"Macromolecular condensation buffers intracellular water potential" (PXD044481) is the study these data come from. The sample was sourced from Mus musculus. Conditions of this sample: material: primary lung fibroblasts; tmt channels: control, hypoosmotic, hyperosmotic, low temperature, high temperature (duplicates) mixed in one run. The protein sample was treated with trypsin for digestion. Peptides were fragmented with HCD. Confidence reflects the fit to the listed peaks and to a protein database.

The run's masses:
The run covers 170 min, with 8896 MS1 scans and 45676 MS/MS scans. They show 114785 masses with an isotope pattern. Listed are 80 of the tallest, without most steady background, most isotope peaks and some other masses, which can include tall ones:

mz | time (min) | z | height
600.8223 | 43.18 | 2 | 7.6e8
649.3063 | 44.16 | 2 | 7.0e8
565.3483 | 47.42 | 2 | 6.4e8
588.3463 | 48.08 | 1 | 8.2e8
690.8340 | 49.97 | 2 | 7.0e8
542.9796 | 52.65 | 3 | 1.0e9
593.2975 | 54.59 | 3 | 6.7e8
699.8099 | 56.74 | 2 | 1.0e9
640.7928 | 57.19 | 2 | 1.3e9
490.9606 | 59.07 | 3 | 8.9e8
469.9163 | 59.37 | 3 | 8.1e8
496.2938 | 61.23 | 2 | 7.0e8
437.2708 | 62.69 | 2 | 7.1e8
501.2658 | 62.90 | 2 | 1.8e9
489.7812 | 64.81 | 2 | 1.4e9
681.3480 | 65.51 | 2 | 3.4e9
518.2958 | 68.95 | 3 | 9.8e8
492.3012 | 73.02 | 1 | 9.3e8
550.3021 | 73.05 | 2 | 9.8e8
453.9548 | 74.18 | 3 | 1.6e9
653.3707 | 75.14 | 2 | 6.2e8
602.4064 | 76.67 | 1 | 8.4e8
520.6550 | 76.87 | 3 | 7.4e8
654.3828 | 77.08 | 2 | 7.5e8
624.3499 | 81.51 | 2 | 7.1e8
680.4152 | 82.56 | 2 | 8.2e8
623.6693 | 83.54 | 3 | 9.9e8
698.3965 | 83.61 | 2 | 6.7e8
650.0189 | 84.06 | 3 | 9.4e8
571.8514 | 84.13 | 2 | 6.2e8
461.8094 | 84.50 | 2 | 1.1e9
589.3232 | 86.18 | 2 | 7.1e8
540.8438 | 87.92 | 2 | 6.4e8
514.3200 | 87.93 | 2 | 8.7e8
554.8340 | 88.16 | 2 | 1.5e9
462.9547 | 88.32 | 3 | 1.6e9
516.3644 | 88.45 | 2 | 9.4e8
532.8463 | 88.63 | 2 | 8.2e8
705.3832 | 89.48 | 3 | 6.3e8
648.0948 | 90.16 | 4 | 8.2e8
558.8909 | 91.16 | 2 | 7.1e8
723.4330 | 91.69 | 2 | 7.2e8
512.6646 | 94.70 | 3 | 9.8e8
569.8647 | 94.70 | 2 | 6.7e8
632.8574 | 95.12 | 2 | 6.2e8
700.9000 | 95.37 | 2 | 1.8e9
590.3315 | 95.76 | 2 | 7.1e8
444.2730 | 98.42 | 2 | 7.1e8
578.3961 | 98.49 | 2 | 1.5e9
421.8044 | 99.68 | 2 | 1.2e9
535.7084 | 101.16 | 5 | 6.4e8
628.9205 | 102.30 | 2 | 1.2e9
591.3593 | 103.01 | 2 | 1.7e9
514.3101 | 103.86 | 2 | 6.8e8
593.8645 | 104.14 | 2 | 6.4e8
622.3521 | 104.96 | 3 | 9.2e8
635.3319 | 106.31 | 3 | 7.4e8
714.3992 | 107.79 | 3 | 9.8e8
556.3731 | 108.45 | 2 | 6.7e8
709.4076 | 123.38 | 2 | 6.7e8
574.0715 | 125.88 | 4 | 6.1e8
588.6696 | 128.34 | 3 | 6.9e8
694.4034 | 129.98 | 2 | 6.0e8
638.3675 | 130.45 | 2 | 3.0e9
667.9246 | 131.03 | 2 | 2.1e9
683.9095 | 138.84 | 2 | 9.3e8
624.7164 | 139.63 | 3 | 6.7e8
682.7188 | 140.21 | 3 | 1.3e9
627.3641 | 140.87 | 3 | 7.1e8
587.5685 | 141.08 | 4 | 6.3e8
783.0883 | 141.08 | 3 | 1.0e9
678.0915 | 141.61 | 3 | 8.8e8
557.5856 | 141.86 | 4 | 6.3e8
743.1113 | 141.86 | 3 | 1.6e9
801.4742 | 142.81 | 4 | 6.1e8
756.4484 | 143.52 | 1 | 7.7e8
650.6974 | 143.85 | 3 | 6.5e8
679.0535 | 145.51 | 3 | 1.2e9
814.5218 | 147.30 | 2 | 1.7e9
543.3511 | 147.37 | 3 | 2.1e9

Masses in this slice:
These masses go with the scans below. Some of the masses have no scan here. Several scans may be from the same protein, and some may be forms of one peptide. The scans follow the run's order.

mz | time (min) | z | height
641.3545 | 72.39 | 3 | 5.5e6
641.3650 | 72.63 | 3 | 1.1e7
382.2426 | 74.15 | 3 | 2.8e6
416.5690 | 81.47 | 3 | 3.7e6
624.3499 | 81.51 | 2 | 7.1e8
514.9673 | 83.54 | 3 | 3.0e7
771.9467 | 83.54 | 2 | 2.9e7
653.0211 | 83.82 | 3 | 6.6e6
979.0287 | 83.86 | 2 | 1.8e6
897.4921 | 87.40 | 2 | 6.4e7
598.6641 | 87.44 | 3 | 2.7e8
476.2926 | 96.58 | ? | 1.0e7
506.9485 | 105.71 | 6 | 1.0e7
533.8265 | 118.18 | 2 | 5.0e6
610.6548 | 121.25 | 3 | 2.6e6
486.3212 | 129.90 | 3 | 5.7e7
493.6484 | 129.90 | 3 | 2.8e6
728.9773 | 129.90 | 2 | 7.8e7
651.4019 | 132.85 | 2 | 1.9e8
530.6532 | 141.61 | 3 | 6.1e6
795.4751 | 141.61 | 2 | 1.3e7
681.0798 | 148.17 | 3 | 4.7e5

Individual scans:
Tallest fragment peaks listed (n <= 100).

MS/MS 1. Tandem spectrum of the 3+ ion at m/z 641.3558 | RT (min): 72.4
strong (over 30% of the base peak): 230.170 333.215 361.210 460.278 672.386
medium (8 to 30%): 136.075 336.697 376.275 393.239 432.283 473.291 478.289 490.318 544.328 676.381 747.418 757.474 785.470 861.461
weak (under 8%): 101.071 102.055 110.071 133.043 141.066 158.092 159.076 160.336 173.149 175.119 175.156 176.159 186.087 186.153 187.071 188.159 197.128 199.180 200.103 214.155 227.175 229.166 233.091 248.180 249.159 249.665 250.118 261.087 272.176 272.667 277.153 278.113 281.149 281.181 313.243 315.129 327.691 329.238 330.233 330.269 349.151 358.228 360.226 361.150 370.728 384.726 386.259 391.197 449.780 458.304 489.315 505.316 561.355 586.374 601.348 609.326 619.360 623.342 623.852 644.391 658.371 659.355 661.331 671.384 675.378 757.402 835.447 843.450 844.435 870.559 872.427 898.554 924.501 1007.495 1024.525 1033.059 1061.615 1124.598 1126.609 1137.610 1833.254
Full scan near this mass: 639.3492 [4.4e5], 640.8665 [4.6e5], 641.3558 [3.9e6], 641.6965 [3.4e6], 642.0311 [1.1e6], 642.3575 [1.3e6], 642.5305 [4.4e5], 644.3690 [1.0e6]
Best hit: K[TMT6plex]DAQILYNAGENK[TMT6plex]
Estimated confidence: 85%
Alternatives: something else - 15%
Protein: Annexin A3 (Anxa3, O35639)
Annotated peaks: {"tag ion": 230.17, "b4": 672.39, "y4": 676.38, "imm. Y": 136.08, "b2": 473.29, "y2": 490.32, "b5": 785.47, "y1": 376.28, "y5": 747.42, "b3": 544.33, "y6": 861.46, "b4++": 336.70, "a5": 757.47, "b5++": 393.24, "b6": 898.55, "imm. Q": 101.07, "a4": 644.39, "y7": 1024.53, "y3": 619.36, "b3++": 272.67, "y6-NH3": 844.44, "a1": 330.27, "y7-NH3": 1007.50, "y8": 1137.61, "a6": 870.56, "int DAQ": 315.13, "b4-H2O++": 327.69, "b5-NH3++": 384.73, "int YNA": 349.15, "imm. E": 102.06, "y4-H2O": 658.37, "b6++": 449.78, "y3-H2O": 601.35, "b9++": 623.85, "b7": 1061.62, "y4-NH3": 659.36, "int LYN": 391.20, "y6-H2O": 843.45}

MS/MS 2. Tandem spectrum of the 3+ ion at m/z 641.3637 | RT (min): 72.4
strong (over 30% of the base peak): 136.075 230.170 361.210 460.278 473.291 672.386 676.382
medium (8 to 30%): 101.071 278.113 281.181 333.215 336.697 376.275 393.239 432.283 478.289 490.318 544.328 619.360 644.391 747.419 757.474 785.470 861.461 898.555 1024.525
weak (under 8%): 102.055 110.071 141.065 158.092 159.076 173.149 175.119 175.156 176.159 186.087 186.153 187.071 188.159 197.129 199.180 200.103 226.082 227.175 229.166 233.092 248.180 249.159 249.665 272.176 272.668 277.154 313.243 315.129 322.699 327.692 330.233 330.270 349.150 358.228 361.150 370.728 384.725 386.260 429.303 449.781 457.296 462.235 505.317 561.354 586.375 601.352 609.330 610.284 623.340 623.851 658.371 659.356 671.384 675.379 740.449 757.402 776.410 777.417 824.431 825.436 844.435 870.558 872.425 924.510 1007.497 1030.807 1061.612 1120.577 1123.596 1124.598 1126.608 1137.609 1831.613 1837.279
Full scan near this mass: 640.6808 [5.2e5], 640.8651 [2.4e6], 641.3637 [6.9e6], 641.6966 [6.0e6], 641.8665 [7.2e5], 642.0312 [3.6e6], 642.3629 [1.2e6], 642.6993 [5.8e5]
The same precursor as scan 1 and at about the same time. Recurring here: scan 1's y1, y2, y3, y4, y5, y6, y7 and y8.
Best hit: K[TMT6plex]DAQILYNAGENK[TMT6plex]
Estimated confidence: 95%
Protein: Annexin A3 (Anxa3, O35639)
Annotated peaks: {"tag ion": 230.17, "b4": 672.39, "y4": 676.38, "imm. Y": 136.08, "b2": 473.29, "y2": 490.32, "b5": 785.47, "y1": 376.28, "b3": 544.33, "y5": 747.42, "y6": 861.46, "b4++": 336.70, "a4": 644.39, "a5": 757.47, "b6": 898.56, "imm. Q": 101.07, "b5++": 393.24, "y7": 1024.53, "y3": 619.36, "int YN": 278.11, "b3++": 272.67, "int NA": 186.09, "int AQ": 200.10, "int LY-CO": 249.16, "y6-NH3": 844.44, "a1": 330.27, "y7-NH3": 1007.50, "int NA-CO": 158.09, "int YNA": 349.15, "b4-H2O++": 327.69, "int DA": 187.07, "a6": 870.56, "int IL": 227.18, "y3-H2O": 601.35, "int LY": 277.15, "y4-H2O": 658.37, "int IL-CO": 199.18, "y8": 1137.61, "int DAQ": 315.13, "b5-NH3++": 384.73, "b6++": 449.78, "int DA-CO": 159.08, "imm. E": 102.06, "y8-NH3": 1120.58, "b7": 1061.61, "y4-NH3": 659.36, "b9++": 623.85, "int LYNA": 462.24}

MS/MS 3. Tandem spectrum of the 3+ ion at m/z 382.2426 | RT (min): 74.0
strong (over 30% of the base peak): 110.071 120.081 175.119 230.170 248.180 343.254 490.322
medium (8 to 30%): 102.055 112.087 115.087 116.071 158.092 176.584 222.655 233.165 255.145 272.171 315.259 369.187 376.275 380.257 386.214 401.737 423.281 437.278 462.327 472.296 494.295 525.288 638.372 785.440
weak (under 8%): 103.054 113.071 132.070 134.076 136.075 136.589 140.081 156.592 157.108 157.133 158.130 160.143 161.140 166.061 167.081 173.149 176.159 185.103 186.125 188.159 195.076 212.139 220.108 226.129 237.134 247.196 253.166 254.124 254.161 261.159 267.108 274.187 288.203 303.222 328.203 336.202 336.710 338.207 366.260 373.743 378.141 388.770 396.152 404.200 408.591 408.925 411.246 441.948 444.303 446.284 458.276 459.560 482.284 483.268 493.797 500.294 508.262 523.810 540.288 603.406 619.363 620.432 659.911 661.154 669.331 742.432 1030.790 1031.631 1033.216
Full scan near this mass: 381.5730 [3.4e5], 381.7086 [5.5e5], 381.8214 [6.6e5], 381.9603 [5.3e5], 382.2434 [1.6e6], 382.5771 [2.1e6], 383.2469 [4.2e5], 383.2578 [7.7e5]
Best hit: [TMT6plex]-IFIRNPR
Estimated confidence: 99%
Protein: Unconventional myosin-Ib (Myo1b, P46735)
Annotated peaks: {"imm. F": 120.08, "b1": 343.25, "y1": 175.12, "tag ion": 230.17, "b2": 490.32, "y2": 272.17, "imm. R-NH3": 112.09, "a1": 315.26, "y6-NH3": 785.44, "y4-NH3": 525.29, "b4++": 380.26, "y3": 386.21, "y5-NH3": 638.37, "y3-NH3": 369.19, "y2-NH3": 255.15, "y6++": 401.74, "b5++": 437.28, "int FI-CO": 233.17, "y1-NH3": 158.09, "a2": 462.33, "b3": 603.41, "y1-H2O": 157.11, "y5++": 328.20, "y2-H2O": 254.16, "int FI": 261.16, "y2++": 136.59}
Probable second peptide in the scan: [TMT6plex]-LFEVHEEHVR/4 at m/z 381.71, with y2 274.19, y3 411.25, y4 540.29, b3 619.36, y5 669.33

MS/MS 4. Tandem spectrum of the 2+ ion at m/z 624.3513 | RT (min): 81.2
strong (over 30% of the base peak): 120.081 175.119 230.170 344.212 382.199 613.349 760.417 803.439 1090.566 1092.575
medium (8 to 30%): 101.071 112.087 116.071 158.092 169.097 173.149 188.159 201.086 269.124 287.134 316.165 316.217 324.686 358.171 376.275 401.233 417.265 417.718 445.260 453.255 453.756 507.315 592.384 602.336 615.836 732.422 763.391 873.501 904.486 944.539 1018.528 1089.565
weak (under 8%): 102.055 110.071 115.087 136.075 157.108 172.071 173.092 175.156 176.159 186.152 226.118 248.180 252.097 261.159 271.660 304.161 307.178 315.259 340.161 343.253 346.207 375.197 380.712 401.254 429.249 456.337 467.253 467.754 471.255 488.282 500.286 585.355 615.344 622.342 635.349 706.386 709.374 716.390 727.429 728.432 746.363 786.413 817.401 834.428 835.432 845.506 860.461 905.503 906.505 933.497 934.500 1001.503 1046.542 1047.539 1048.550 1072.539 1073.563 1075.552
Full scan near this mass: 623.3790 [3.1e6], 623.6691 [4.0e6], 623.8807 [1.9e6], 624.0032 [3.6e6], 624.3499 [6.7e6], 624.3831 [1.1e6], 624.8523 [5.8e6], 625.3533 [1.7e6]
Best hit: [TMT6plex]-NTPAFLAER
Estimated confidence: 99%
Protein: Annexin A3 (Anxa3, O35639)
Annotated peaks: {"y1": 175.12, "tag ion": 230.17, "b5": 760.42, "b4": 613.35, "y7": 803.44, "imm. F": 120.08, "b1": 344.21, "b2": 445.26, "a2": 417.27, "b6": 873.50, "y1-NH3": 158.09, "a5": 732.42, "int PAF": 316.17, "a1": 316.22, "b7": 944.54, "y8": 904.49, "imm. R-NH3": 112.09, "prec-NH3++": 615.84, "y3-NH3": 358.17, "y2-NH3": 287.13, "int AE": 201.09, "int PA": 169.10, "y3": 375.20, "y5": 635.35, "int PAFL": 429.25, "a4": 585.36, "y2": 304.16, "imm. E": 102.06, "prec-H2O++": 615.34, "y6": 706.39, "y4": 488.28, "int AE-CO": 173.09, "a6": 845.51, "int PAFLA": 500.29, "y7-NH3": 786.41, "y1-H2O": 157.11, "y4-NH3": 471.26, "int FL": 261.16}
Probable second peptide in the scan: [TMT6plex]-RFDDAVVQSDMK[TMT6plex]/3 at m/z 623.67, with y1 376.28, y2 507.32, y3 622.34, y4 709.37, b4 763.39, b5 834.43, b6 933.50

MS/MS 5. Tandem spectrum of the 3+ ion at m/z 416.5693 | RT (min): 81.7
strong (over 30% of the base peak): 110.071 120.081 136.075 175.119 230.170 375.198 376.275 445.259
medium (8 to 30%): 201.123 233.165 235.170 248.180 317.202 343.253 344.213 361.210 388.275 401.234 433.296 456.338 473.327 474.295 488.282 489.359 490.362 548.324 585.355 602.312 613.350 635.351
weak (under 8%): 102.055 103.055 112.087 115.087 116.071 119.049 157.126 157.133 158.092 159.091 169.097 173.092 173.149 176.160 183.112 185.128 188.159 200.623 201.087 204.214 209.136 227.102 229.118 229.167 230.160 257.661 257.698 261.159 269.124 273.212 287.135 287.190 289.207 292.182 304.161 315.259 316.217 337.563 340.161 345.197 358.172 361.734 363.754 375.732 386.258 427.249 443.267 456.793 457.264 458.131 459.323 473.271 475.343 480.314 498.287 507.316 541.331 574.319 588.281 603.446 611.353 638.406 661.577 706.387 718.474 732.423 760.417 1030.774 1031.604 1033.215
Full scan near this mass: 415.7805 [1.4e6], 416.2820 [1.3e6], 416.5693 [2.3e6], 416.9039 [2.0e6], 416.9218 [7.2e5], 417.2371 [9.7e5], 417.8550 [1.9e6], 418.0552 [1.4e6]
Same neutral mass as scan 4, in a different charge state and at about the same time. The peaks in common include scan 4's b4, b5, y1, y2, y3, y4, y5 and y6.
Best hit: [TMT6plex]-NTPAFLAER
Estimated confidence: 99%
Protein: Annexin A3 (Anxa3, O35639)
Annotated peaks: {"imm. F": 120.08, "tag ion": 230.17, "b2": 445.26, "y1": 175.12, "y3": 375.20, "b4": 613.35, "y4": 488.28, "b1": 344.21, "y5": 635.35, "a4": 585.36, "y1-NH3": 158.09, "y2": 304.16, "b2-H2O": 427.25, "y3-NH3": 358.17, "a1": 316.22, "y2-NH3": 287.14, "imm. E": 102.06, "y6": 706.39, "a5": 732.42, "b5": 760.42, "imm. R-NH3": 112.09}

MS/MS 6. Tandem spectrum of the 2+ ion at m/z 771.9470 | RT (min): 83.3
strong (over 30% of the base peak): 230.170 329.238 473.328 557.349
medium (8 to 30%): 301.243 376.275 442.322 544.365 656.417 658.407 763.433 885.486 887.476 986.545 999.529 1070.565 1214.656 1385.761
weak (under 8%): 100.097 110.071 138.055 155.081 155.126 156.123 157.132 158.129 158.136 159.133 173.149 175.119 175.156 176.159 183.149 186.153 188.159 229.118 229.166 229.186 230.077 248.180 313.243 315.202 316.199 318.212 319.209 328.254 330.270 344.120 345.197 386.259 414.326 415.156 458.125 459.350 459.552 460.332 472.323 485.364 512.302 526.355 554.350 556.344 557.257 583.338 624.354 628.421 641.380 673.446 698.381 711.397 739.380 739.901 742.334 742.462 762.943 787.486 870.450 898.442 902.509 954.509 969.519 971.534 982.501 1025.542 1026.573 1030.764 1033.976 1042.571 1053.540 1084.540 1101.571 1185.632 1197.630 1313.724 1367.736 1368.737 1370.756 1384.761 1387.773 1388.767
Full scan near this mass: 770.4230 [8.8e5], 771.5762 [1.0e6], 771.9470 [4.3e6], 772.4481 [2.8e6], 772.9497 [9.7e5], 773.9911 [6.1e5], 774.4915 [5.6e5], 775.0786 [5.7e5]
Best hit: [TMT6plex]-VLDVNDNAPK[TMT6plex]
Estimated confidence: 99%
Protein: Cadherin-11 (Cdh11, P55288) (or a close relative)
Annotated peaks: {"tag ion": 230.17, "y2": 473.33, "b3": 557.35, "b1": 329.24, "b6": 885.49, "a1": 301.24, "y4": 658.41, "b7": 999.53, "b8": 1070.57, "b2": 442.32, "y1": 376.28, "y3": 544.37, "y7": 986.55, "b4": 656.42, "y6": 887.48, "prec-NH3++": 763.43, "y9": 1214.66, "a8": 1042.57, "y8": 1101.57, "a2": 414.33, "y4-NH3": 641.38, "prec-H2O++": 762.94, "a7": 971.53, "y6-NH3": 870.45, "b7-NH3": 982.50, "a4": 628.42, "int ND": 230.08, "y9-NH3": 1197.63, "y7-NH3": 969.52, "y8-NH3": 1084.54, "int NDNA": 415.16, "y3-H2O": 526.36, "int NDN": 344.12, "int LD": 229.12, "b8-NH3": 1053.54}

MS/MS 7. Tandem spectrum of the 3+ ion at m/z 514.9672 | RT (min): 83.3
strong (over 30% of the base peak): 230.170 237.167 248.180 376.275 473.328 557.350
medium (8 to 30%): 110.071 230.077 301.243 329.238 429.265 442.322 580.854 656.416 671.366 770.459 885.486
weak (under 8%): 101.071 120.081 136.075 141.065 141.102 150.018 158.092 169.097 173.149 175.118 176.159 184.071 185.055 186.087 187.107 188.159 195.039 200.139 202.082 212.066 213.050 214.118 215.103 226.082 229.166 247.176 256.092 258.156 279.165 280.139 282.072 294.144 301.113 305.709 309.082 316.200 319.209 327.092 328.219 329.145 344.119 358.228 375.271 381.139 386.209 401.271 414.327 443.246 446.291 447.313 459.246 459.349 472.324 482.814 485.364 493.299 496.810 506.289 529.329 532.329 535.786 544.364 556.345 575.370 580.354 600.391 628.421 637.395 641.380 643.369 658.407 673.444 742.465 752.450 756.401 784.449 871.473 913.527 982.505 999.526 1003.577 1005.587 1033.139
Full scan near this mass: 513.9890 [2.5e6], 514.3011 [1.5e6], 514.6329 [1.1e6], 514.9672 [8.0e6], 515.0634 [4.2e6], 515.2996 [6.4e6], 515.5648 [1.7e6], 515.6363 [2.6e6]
Same neutral mass as scan 6, in a different charge state and at about the same time. The peaks in common include scan 6's b3, b4, b6, b7, y1, y2, y3 and y4.
Best hit: [TMT6plex]-VLDVNDNAPK[TMT6plex]
Estimated confidence: 99%
Protein: Cadherin-11 (Cdh11, P55288) (or a close relative)
Annotated peaks: {"y2": 473.33, "b3": 557.35, "y1": 376.28, "tag ion": 230.17, "y2++": 237.17, "b4": 656.42, "b1": 329.24, "b6": 885.49, "b2": 442.32, "int ND": 230.08, "a1": 301.24, "b5": 770.46, "y3": 544.36, "int NA-CO": 158.09, "int ND-CO": 202.08, "b7": 999.53, "int DV-CO": 187.11, "int AP-CO": 141.10, "a4": 628.42, "int VN": 214.12, "y4-NH3": 641.38, "int NA": 186.09, "int AP": 169.10, "y5-NH3": 756.40, "int NDN": 344.12, "y4": 658.41, "a5": 742.47, "int DVN": 329.15, "int DV": 215.10, "a2": 414.33, "int DNA": 301.11, "b7-NH3": 982.51, "b5-H2O": 752.45}

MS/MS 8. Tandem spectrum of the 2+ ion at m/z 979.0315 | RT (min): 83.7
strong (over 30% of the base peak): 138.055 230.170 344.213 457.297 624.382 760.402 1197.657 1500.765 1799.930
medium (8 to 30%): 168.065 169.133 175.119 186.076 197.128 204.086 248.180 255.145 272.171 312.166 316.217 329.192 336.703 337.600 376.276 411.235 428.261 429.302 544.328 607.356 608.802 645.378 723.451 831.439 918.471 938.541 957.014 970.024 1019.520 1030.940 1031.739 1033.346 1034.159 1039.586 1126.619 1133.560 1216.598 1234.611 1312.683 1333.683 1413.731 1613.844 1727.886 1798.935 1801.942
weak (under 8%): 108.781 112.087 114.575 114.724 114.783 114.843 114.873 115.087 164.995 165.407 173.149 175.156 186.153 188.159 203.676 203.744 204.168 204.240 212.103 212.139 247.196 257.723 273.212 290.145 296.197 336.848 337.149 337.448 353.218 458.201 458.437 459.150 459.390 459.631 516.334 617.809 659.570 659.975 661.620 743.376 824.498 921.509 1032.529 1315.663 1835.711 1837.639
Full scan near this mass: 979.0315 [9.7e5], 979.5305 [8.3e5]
Best hit: [TMT6plex]-NLSTDASTNTVPVVGPR
Estimated confidence: 99%
Protein: La-related protein 4B (Larp4b, Q6A0A2)
Annotated peaks: {"b1": 344.21, "tag ion": 230.17, "y12": 1197.66, "b5": 760.40, "y6": 624.38, "y15": 1500.77, "b2": 457.30, "a2": 429.30, "y3-NH3": 312.17, "b3": 544.33, "y11": 1126.62, "int VP": 197.13, "y2-NH3": 255.15, "y13": 1312.68, "y6-NH3": 607.36, "y16": 1613.84, "b6": 831.44, "y14": 1413.73, "y3": 329.19, "y1": 175.12, "b10": 1234.61, "a1": 316.22, "b11": 1333.68, "y4-NH3": 411.24, "y4": 428.26, "prec-H2O++": 970.02, "b7": 918.47, "int VP-CO": 169.13, "y7": 723.45, "b4": 645.38, "b10-H2O": 1216.60, "y10": 1039.59, "y9": 938.54, "b8": 1019.52, "b9": 1133.56, "y2": 272.17, "y8": 824.50, "b11-H2O": 1315.66, "int PVVG": 353.22, "int VPV": 296.20, "b5-NH3": 743.38, "imm. R-NH3": 112.09, "y9-NH3": 921.51, "a3": 516.33}

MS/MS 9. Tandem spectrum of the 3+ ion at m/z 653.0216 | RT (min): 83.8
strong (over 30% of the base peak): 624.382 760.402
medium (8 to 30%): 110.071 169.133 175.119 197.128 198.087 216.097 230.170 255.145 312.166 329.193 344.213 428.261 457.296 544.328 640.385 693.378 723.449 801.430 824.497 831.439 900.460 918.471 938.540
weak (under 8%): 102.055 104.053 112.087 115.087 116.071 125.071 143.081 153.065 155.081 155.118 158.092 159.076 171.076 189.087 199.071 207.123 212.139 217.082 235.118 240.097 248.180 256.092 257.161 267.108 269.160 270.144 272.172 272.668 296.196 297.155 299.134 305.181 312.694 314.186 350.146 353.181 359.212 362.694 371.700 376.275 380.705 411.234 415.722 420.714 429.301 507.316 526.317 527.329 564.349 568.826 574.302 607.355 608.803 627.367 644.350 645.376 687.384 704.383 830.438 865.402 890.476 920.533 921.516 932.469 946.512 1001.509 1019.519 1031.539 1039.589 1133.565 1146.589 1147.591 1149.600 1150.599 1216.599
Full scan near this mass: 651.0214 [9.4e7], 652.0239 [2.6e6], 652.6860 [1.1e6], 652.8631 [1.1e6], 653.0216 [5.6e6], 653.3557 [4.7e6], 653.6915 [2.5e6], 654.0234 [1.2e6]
The same neutral mass as scan 8, at another charge and at about the same time. Recurring here: scan 8's y2, y3, y4, y6, y7, y8, y9 and y10.
Best hit: [TMT6plex]-NLSTDASTNTVPVVGPR
Estimated confidence: 99%
Protein: La-related protein 4B (Larp4b, Q6A0A2)
Annotated peaks: {"y6": 624.38, "b5": 760.40, "b6": 831.44, "tag ion": 230.17, "int VP-CO": 169.13, "int VP": 197.13, "y1": 175.12, "b2": 457.30, "y4": 428.26, "b3": 544.33, "y3-NH3": 312.17, "b7": 918.47, "y7": 723.45, "b1": 344.21, "int TN": 216.10, "b7-H2O": 900.46, "int TN-H2O": 198.09, "y9": 938.54, "y8": 824.50, "y2-NH3": 255.15, "y3": 329.19, "b4": 645.38, "int ST-H2O": 171.08, "y6++": 312.69, "y4-NH3": 411.23, "y6-NH3": 607.36, "y5": 527.33, "a2": 429.30, "int TD": 217.08, "int VPV": 296.20, "b8-H2O": 1001.51, "b4-H2O": 627.37, "int TD-H2O": 199.07, "b8": 1019.52, "b10-H2O": 1216.60, "b9": 1133.57, "b3-H2O": 526.32, "y1-NH3": 158.09, "int AS": 159.08, "y9-H2O": 920.53, "y10": 1039.59, "y9-NH3": 921.52, "a7": 890.48, "imm. R-NH3": 112.09, "y2": 272.17, "int GP": 155.08, "int ST": 189.09}
Probable second peptide in the scan: [TMT6plex]-ENTLNMVVR/2 at m/z 652.86, with b3 574.30, b4 687.38, b5 801.43, b6 932.47, y8 946.51, b7 1031.54

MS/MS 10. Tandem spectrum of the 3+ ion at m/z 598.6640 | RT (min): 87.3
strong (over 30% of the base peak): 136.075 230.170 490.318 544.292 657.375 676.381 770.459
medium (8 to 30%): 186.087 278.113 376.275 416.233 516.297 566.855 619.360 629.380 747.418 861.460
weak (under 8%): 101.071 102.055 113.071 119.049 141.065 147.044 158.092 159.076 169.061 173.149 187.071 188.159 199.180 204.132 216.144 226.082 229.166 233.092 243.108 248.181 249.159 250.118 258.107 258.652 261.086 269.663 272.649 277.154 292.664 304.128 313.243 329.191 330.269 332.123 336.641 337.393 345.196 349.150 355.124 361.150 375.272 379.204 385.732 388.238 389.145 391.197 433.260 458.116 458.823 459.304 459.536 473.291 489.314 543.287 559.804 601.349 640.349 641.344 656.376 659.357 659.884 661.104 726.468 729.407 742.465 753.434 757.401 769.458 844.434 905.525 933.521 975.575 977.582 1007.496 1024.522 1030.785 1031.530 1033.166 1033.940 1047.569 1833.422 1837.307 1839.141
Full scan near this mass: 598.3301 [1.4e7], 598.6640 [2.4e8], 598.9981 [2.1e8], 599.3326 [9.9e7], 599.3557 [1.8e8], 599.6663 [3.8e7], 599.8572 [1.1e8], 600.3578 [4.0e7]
Relative to scan 1, the neutral mass is about 128.08 Da lighter. Shared peaks include scan 1's y1, y2, y3, y4, y5, y6 and y7. Moved by the same mass: that scan's b7 to 933.52 (b6 here).
Best hit: [TMT6plex]-DAQILYNAGENK[TMT6plex]
Estimated confidence: 99%
Protein: Annexin A3 (Anxa3, O35639)
Annotated peaks: {"b3": 544.29, "b4": 657.38, "imm. Y": 136.08, "b5": 770.46, "tag ion": 230.17, "y4": 676.38, "y2": 490.32, "y1": 376.28, "a4": 629.38, "y5": 747.42, "int YN": 278.11, "b2": 416.23, "y3": 619.36, "a3": 516.30, "int NA": 186.09, "y6": 861.46, "int NA-CO": 158.09, "b1": 345.20, "y2-NH3": 473.29, "b6": 933.52, "a5": 742.47, "int LY-CO": 249.16, "int GE": 187.07, "imm. E": 102.06, "int YNA": 349.15, "y7": 1024.52, "int GE-CO": 159.08, "y6-NH3": 844.43, "y3-H2O": 601.35, "a2": 388.24, "y7-NH3": 1007.50, "y4-NH3": 659.36, "b7": 1047.57, "int GE-H2O": 169.06, "int NAG": 243.11, "a6": 905.53, "int LY": 277.15, "int YN-CO": 250.12, "b5-NH3": 753.43, "imm. Q": 101.07, "b4-NH3": 640.35, "y5-H2O": 729.41, "int AGE": 258.11, "int LYN": 391.20}

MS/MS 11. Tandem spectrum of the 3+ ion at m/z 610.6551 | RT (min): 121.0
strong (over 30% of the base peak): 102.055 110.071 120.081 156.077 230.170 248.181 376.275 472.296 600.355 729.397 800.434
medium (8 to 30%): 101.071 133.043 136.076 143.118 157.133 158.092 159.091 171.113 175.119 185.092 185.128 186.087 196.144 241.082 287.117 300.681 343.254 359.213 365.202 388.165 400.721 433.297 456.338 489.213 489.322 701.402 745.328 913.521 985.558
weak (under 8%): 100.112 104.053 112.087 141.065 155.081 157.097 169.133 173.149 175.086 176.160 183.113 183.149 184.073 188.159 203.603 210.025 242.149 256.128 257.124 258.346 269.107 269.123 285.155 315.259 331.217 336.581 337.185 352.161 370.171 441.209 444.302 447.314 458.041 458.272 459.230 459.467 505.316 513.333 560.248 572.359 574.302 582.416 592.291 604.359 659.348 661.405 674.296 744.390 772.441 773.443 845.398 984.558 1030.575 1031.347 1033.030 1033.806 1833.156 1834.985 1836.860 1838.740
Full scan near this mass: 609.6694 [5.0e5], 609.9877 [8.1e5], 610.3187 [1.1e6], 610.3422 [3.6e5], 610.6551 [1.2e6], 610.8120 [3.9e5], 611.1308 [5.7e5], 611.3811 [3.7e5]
Best hit: no peptide assigned
Part of the spectrum fits: [TMT6plex]-EIQEAIAVANATTMH/3 at m/z 609.99, with y1 156.08, y2 287.12, y3 388.17, b2 472.30, y4 489.21, y5 560.25, b3 600.36, y6 674.30, b4 729.40, y7 745.33, b5 800.43, b6 913.52, b7 984.56

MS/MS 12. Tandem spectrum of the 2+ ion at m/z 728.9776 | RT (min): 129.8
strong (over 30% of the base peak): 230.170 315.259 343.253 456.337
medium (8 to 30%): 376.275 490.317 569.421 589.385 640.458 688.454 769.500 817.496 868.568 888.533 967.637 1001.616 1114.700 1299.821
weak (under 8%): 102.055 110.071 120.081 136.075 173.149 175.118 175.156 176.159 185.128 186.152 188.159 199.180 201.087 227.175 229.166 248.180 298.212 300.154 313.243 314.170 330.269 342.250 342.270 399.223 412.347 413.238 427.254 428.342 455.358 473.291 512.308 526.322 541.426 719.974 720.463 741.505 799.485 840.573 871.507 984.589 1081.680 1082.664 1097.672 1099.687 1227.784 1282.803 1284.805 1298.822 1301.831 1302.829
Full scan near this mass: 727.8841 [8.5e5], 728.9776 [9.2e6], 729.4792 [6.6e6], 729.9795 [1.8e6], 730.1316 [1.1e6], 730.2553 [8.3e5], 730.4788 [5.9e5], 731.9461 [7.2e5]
Best hit: [TMT6plex]-IIIAEVVNK[TMT6plex]
Estimated confidence: 99%
Protein: Unconventional myosin-Ib (Myo1b, P46735)
Annotated peaks: {"tag ion": 230.17, "b1": 343.25, "b2": 456.34, "a1": 315.26, "b5": 769.50, "y2": 490.32, "b3": 569.42, "y6": 888.53, "y1": 376.28, "y3": 589.39, "b6": 868.57, "y7": 1001.62, "y8": 1114.70, "b4": 640.46, "y4": 688.45, "y5": 817.50, "b7": 967.64, "a2": 428.34, "y2-NH3": 473.29, "a5": 741.51, "a3": 541.43, "int IAE": 314.17, "int IAEV": 413.24, "int IIAE": 427.25, "int AEV": 300.15, "int AE": 201.09, "b8": 1081.68, "int II": 227.18, "a6": 840.57, "int II-CO": 199.18, "y5-H2O": 799.49, "int IA": 185.13, "prec-NH3++": 720.46, "int IIA": 298.21, "y8-NH3": 1097.67, "int AEVV": 399.22, "y7-NH3": 984.59, "prec-H2O++": 719.97, "y6-NH3": 871.51, "imm. E": 102.06}

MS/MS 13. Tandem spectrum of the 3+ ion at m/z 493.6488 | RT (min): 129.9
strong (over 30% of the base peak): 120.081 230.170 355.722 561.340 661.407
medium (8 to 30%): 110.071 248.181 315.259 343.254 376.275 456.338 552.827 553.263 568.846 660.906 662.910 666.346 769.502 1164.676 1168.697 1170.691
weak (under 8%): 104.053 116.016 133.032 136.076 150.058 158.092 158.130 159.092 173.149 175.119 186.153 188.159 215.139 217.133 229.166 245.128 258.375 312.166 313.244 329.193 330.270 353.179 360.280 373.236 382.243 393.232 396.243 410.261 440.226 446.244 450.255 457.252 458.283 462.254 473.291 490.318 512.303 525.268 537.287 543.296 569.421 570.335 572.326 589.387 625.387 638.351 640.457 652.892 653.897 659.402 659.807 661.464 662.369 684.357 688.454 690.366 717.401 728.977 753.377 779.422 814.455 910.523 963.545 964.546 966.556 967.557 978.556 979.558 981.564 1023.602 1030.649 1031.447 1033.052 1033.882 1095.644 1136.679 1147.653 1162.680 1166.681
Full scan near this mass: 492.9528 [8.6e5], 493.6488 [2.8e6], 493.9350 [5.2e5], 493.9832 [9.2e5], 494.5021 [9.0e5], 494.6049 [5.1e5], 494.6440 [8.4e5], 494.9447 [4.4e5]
Compared with scan 12, this peptide measures about 21.98 Da heavier. Recurring here: that scan's b1, b2, b3, b4, y1, y2, y3 and y4. Moved by the same mass: scan 12's y6 to 910.52, y7 to 1023.60, y8 to 1136.68.
Best hit: [TMT6plex]-IIIAEVVNK[TMT6plex] and a sodium ion in place of a proton (+21.982 Da), position not fixed by the fragments
Estimated confidence: 90%
Protein: Unconventional myosin-Ib (Myo1b, P46735)
Annotated peaks: {"tag ion": 230.17, "b1": 343.25, "y8++": 568.85, "y1": 376.28, "b2": 456.34, "a1": 315.26, "b4": 640.46, "b3": 569.42, "y6": 910.52, "y7++": 512.30, "y4": 688.45, "y8": 1136.68, "y2": 490.32, "y7": 1023.60, "y2-NH3": 473.29, "y3": 589.39}

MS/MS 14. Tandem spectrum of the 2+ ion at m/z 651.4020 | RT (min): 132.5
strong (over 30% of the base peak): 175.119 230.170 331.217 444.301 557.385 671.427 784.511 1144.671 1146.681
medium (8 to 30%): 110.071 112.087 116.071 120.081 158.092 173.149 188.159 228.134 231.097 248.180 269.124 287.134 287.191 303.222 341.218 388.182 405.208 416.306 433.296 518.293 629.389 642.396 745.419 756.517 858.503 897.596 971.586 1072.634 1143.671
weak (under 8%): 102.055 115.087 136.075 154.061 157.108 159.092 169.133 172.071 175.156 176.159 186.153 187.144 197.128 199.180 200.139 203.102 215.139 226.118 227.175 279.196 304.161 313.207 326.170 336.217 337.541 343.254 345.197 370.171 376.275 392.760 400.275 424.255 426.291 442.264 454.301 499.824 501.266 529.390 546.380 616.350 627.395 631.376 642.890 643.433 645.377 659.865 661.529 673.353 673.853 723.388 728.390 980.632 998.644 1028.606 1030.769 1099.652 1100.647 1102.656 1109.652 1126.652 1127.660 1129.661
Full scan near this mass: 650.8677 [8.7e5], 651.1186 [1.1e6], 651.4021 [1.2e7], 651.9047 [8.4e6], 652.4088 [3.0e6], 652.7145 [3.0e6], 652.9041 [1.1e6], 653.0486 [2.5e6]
Best hit: [TMT6plex]-TLINILTER
Estimated confidence: 99%
Protein: Annexin A3 (Anxa3, O35639)
Annotated peaks: {"y1": 175.12, "b4": 671.43, "tag ion": 230.17, "b5": 784.51, "b2": 444.30, "b1": 331.22, "b3": 557.39, "y8": 971.59, "a1": 303.22, "y7": 858.50, "b6": 897.60, "y6": 745.42, "int LIN": 341.22, "a5": 756.52, "int IN": 228.13, "int TE": 231.10, "y3-NH3": 388.18, "y1-NH3": 158.09, "prec-H2O++": 642.40, "imm. R-NH3": 112.09, "y2-NH3": 287.13, "a2": 416.31, "y4": 518.29, "y3": 405.21, "y2": 304.16, "int TE-CO": 203.10, "y5": 631.38, "b7": 998.64, "y6-NH3": 728.39, "int LT-H2O": 197.13, "imm. E": 102.06, "int LT": 215.14, "int IN-CO": 200.14, "a3": 529.39, "b7-H2O": 980.63, "y4-NH3": 501.27, "a4": 643.43, "int LINI": 454.30, "y1-H2O": 157.11, "prec-NH3++": 642.89, "int LI": 227.18, "int NILT": 442.26, "int LI-CO": 199.18, "int LT-CO": 187.14, "b2-H2O": 426.29}

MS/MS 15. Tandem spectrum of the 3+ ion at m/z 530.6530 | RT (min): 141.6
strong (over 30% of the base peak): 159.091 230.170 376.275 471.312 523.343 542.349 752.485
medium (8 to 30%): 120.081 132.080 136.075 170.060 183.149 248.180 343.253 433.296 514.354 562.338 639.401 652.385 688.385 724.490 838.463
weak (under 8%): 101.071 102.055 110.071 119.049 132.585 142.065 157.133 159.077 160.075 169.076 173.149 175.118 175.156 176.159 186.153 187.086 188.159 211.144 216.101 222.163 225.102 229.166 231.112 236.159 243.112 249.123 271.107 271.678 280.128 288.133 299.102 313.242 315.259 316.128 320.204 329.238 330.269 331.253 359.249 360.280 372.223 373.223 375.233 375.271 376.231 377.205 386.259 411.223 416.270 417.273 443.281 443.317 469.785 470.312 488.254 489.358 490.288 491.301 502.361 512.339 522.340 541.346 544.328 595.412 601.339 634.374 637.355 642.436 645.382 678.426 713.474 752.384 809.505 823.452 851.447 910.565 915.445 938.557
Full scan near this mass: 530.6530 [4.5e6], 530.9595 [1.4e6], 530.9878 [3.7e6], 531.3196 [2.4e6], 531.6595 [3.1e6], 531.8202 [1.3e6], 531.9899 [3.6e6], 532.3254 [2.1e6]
Best hit: [TMT6plex]-LQAPIWEFK[TMT6plex]
Estimated confidence: 99%
Protein: Bis(monoacylglycero)phosphate synthase CLN5 (Cln5, Q3UMW8)
Annotated peaks: {"imm. W": 159.09, "y1": 376.28, "b3": 542.35, "tag ion": 230.17, "y2": 523.34, "b2": 471.31, "b5": 752.49, "y3": 652.39, "imm. F": 120.08, "b1": 343.25, "a5": 724.49, "b4": 639.40, "a3": 514.35, "y4": 838.46, "int PI-CO": 183.15, "y3-H2O": 634.37, "a1": 315.26, "imm. E": 102.06, "a2": 443.32, "int WE": 316.13, "b6": 938.56, "int WE-CO": 288.13, "int PI": 211.14, "a6": 910.57, "y1-NH3": 359.25, "imm. Q": 101.07, "y4-NH3++": 411.22}

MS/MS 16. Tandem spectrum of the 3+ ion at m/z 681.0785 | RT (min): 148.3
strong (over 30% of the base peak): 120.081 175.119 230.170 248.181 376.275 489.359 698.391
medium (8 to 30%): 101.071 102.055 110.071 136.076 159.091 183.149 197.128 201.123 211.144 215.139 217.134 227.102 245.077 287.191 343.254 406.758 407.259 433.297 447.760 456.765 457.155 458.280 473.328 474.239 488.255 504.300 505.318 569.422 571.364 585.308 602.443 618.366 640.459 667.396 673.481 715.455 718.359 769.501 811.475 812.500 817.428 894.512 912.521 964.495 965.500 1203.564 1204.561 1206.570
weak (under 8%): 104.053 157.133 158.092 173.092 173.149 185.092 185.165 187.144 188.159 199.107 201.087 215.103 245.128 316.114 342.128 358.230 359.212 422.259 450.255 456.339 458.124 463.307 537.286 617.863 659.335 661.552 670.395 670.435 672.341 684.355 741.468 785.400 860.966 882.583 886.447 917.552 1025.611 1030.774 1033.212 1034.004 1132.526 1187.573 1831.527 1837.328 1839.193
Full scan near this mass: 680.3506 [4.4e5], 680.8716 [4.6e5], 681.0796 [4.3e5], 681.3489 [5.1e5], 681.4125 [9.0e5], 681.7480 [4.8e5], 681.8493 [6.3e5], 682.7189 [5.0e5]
Best hit: [TMT6plex]-EEPILTLVDEAIIK[TMT6plex]
Estimated confidence: 99%
Protein: Protein kinase C epsilon type (Prkce, P16054)
Annotated peaks: {"y1": 376.28, "tag ion": 230.17, "y2": 489.36, "b4": 698.39, "b6-H2O": 894.51, "b5": 811.48, "y3": 602.44, "b2": 488.26, "b6": 912.52, "imm. E": 102.06, "b3": 585.31, "y4": 673.48, "int DEA": 316.11, "y6": 917.55, "b7": 1025.61, "a4": 670.40, "b1": 359.21}

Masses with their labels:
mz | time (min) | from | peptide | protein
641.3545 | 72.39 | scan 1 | K[TMT6plex]DAQILYNAGENK[TMT6plex] | Anxa3
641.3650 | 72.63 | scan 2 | K[TMT6plex]DAQILYNAGENK[TMT6plex] | Anxa3
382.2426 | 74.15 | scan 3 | [TMT6plex]-IFIRNPR | Myo1b
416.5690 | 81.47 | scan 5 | [TMT6plex]-NTPAFLAER | Anxa3
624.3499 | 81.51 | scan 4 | [TMT6plex]-NTPAFLAER | Anxa3
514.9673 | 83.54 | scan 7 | [TMT6plex]-VLDVNDNAPK[TMT6plex] | Cdh11 (or a close relative)
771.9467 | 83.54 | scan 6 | [TMT6plex]-VLDVNDNAPK[TMT6plex] | Cdh11 (or a close relative)
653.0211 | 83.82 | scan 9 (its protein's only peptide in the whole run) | [TMT6plex]-NLSTDASTNTVPVVGPR | Larp4b (rests on one peptide)
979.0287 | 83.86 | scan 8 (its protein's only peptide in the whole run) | [TMT6plex]-NLSTDASTNTVPVVGPR | Larp4b (rests on one peptide)
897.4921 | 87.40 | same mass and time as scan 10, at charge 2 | [TMT6plex]-DAQILYNAGENK[TMT6plex] | Anxa3
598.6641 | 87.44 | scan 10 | [TMT6plex]-DAQILYNAGENK[TMT6plex] | Anxa3
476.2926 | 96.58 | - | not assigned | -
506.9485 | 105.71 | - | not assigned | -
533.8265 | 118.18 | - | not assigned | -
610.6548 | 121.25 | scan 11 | not assigned | -
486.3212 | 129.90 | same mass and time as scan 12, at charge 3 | [TMT6plex]-IIIAEVVNK[TMT6plex] | Myo1b
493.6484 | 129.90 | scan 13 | [TMT6plex]-IIIAEVVNK[TMT6plex] + a sodium ion in place of a proton (+21.982 Da) (site open) | Myo1b
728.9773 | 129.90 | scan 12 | [TMT6plex]-IIIAEVVNK[TMT6plex] | Myo1b
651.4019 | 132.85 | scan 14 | [TMT6plex]-TLINILTER | Anxa3
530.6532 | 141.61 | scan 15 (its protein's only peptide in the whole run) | [TMT6plex]-LQAPIWEFK[TMT6plex] | Cln5 (rests on one peptide)
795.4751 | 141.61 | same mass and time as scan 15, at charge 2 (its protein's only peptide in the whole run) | [TMT6plex]-LQAPIWEFK[TMT6plex] | Cln5 (rests on one peptide)
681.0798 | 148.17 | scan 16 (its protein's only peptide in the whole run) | [TMT6plex]-EEPILTLVDEAIIK[TMT6plex] | Prkce (rests on one peptide)

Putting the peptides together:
- Scans 1, 2, 4, 5, 10 and 14: 4 peptides of Annexin A3 (Anxa3, O35639). These scans cover residues 40-48, 177-189 and 249-257 of its 323 residues.
- Scans 3, 12 and 13: 2 peptides of Unconventional myosin-Ib (Myo1b, P46735). These scans cover residues 685-691 and 958-966 of its 1107 residues.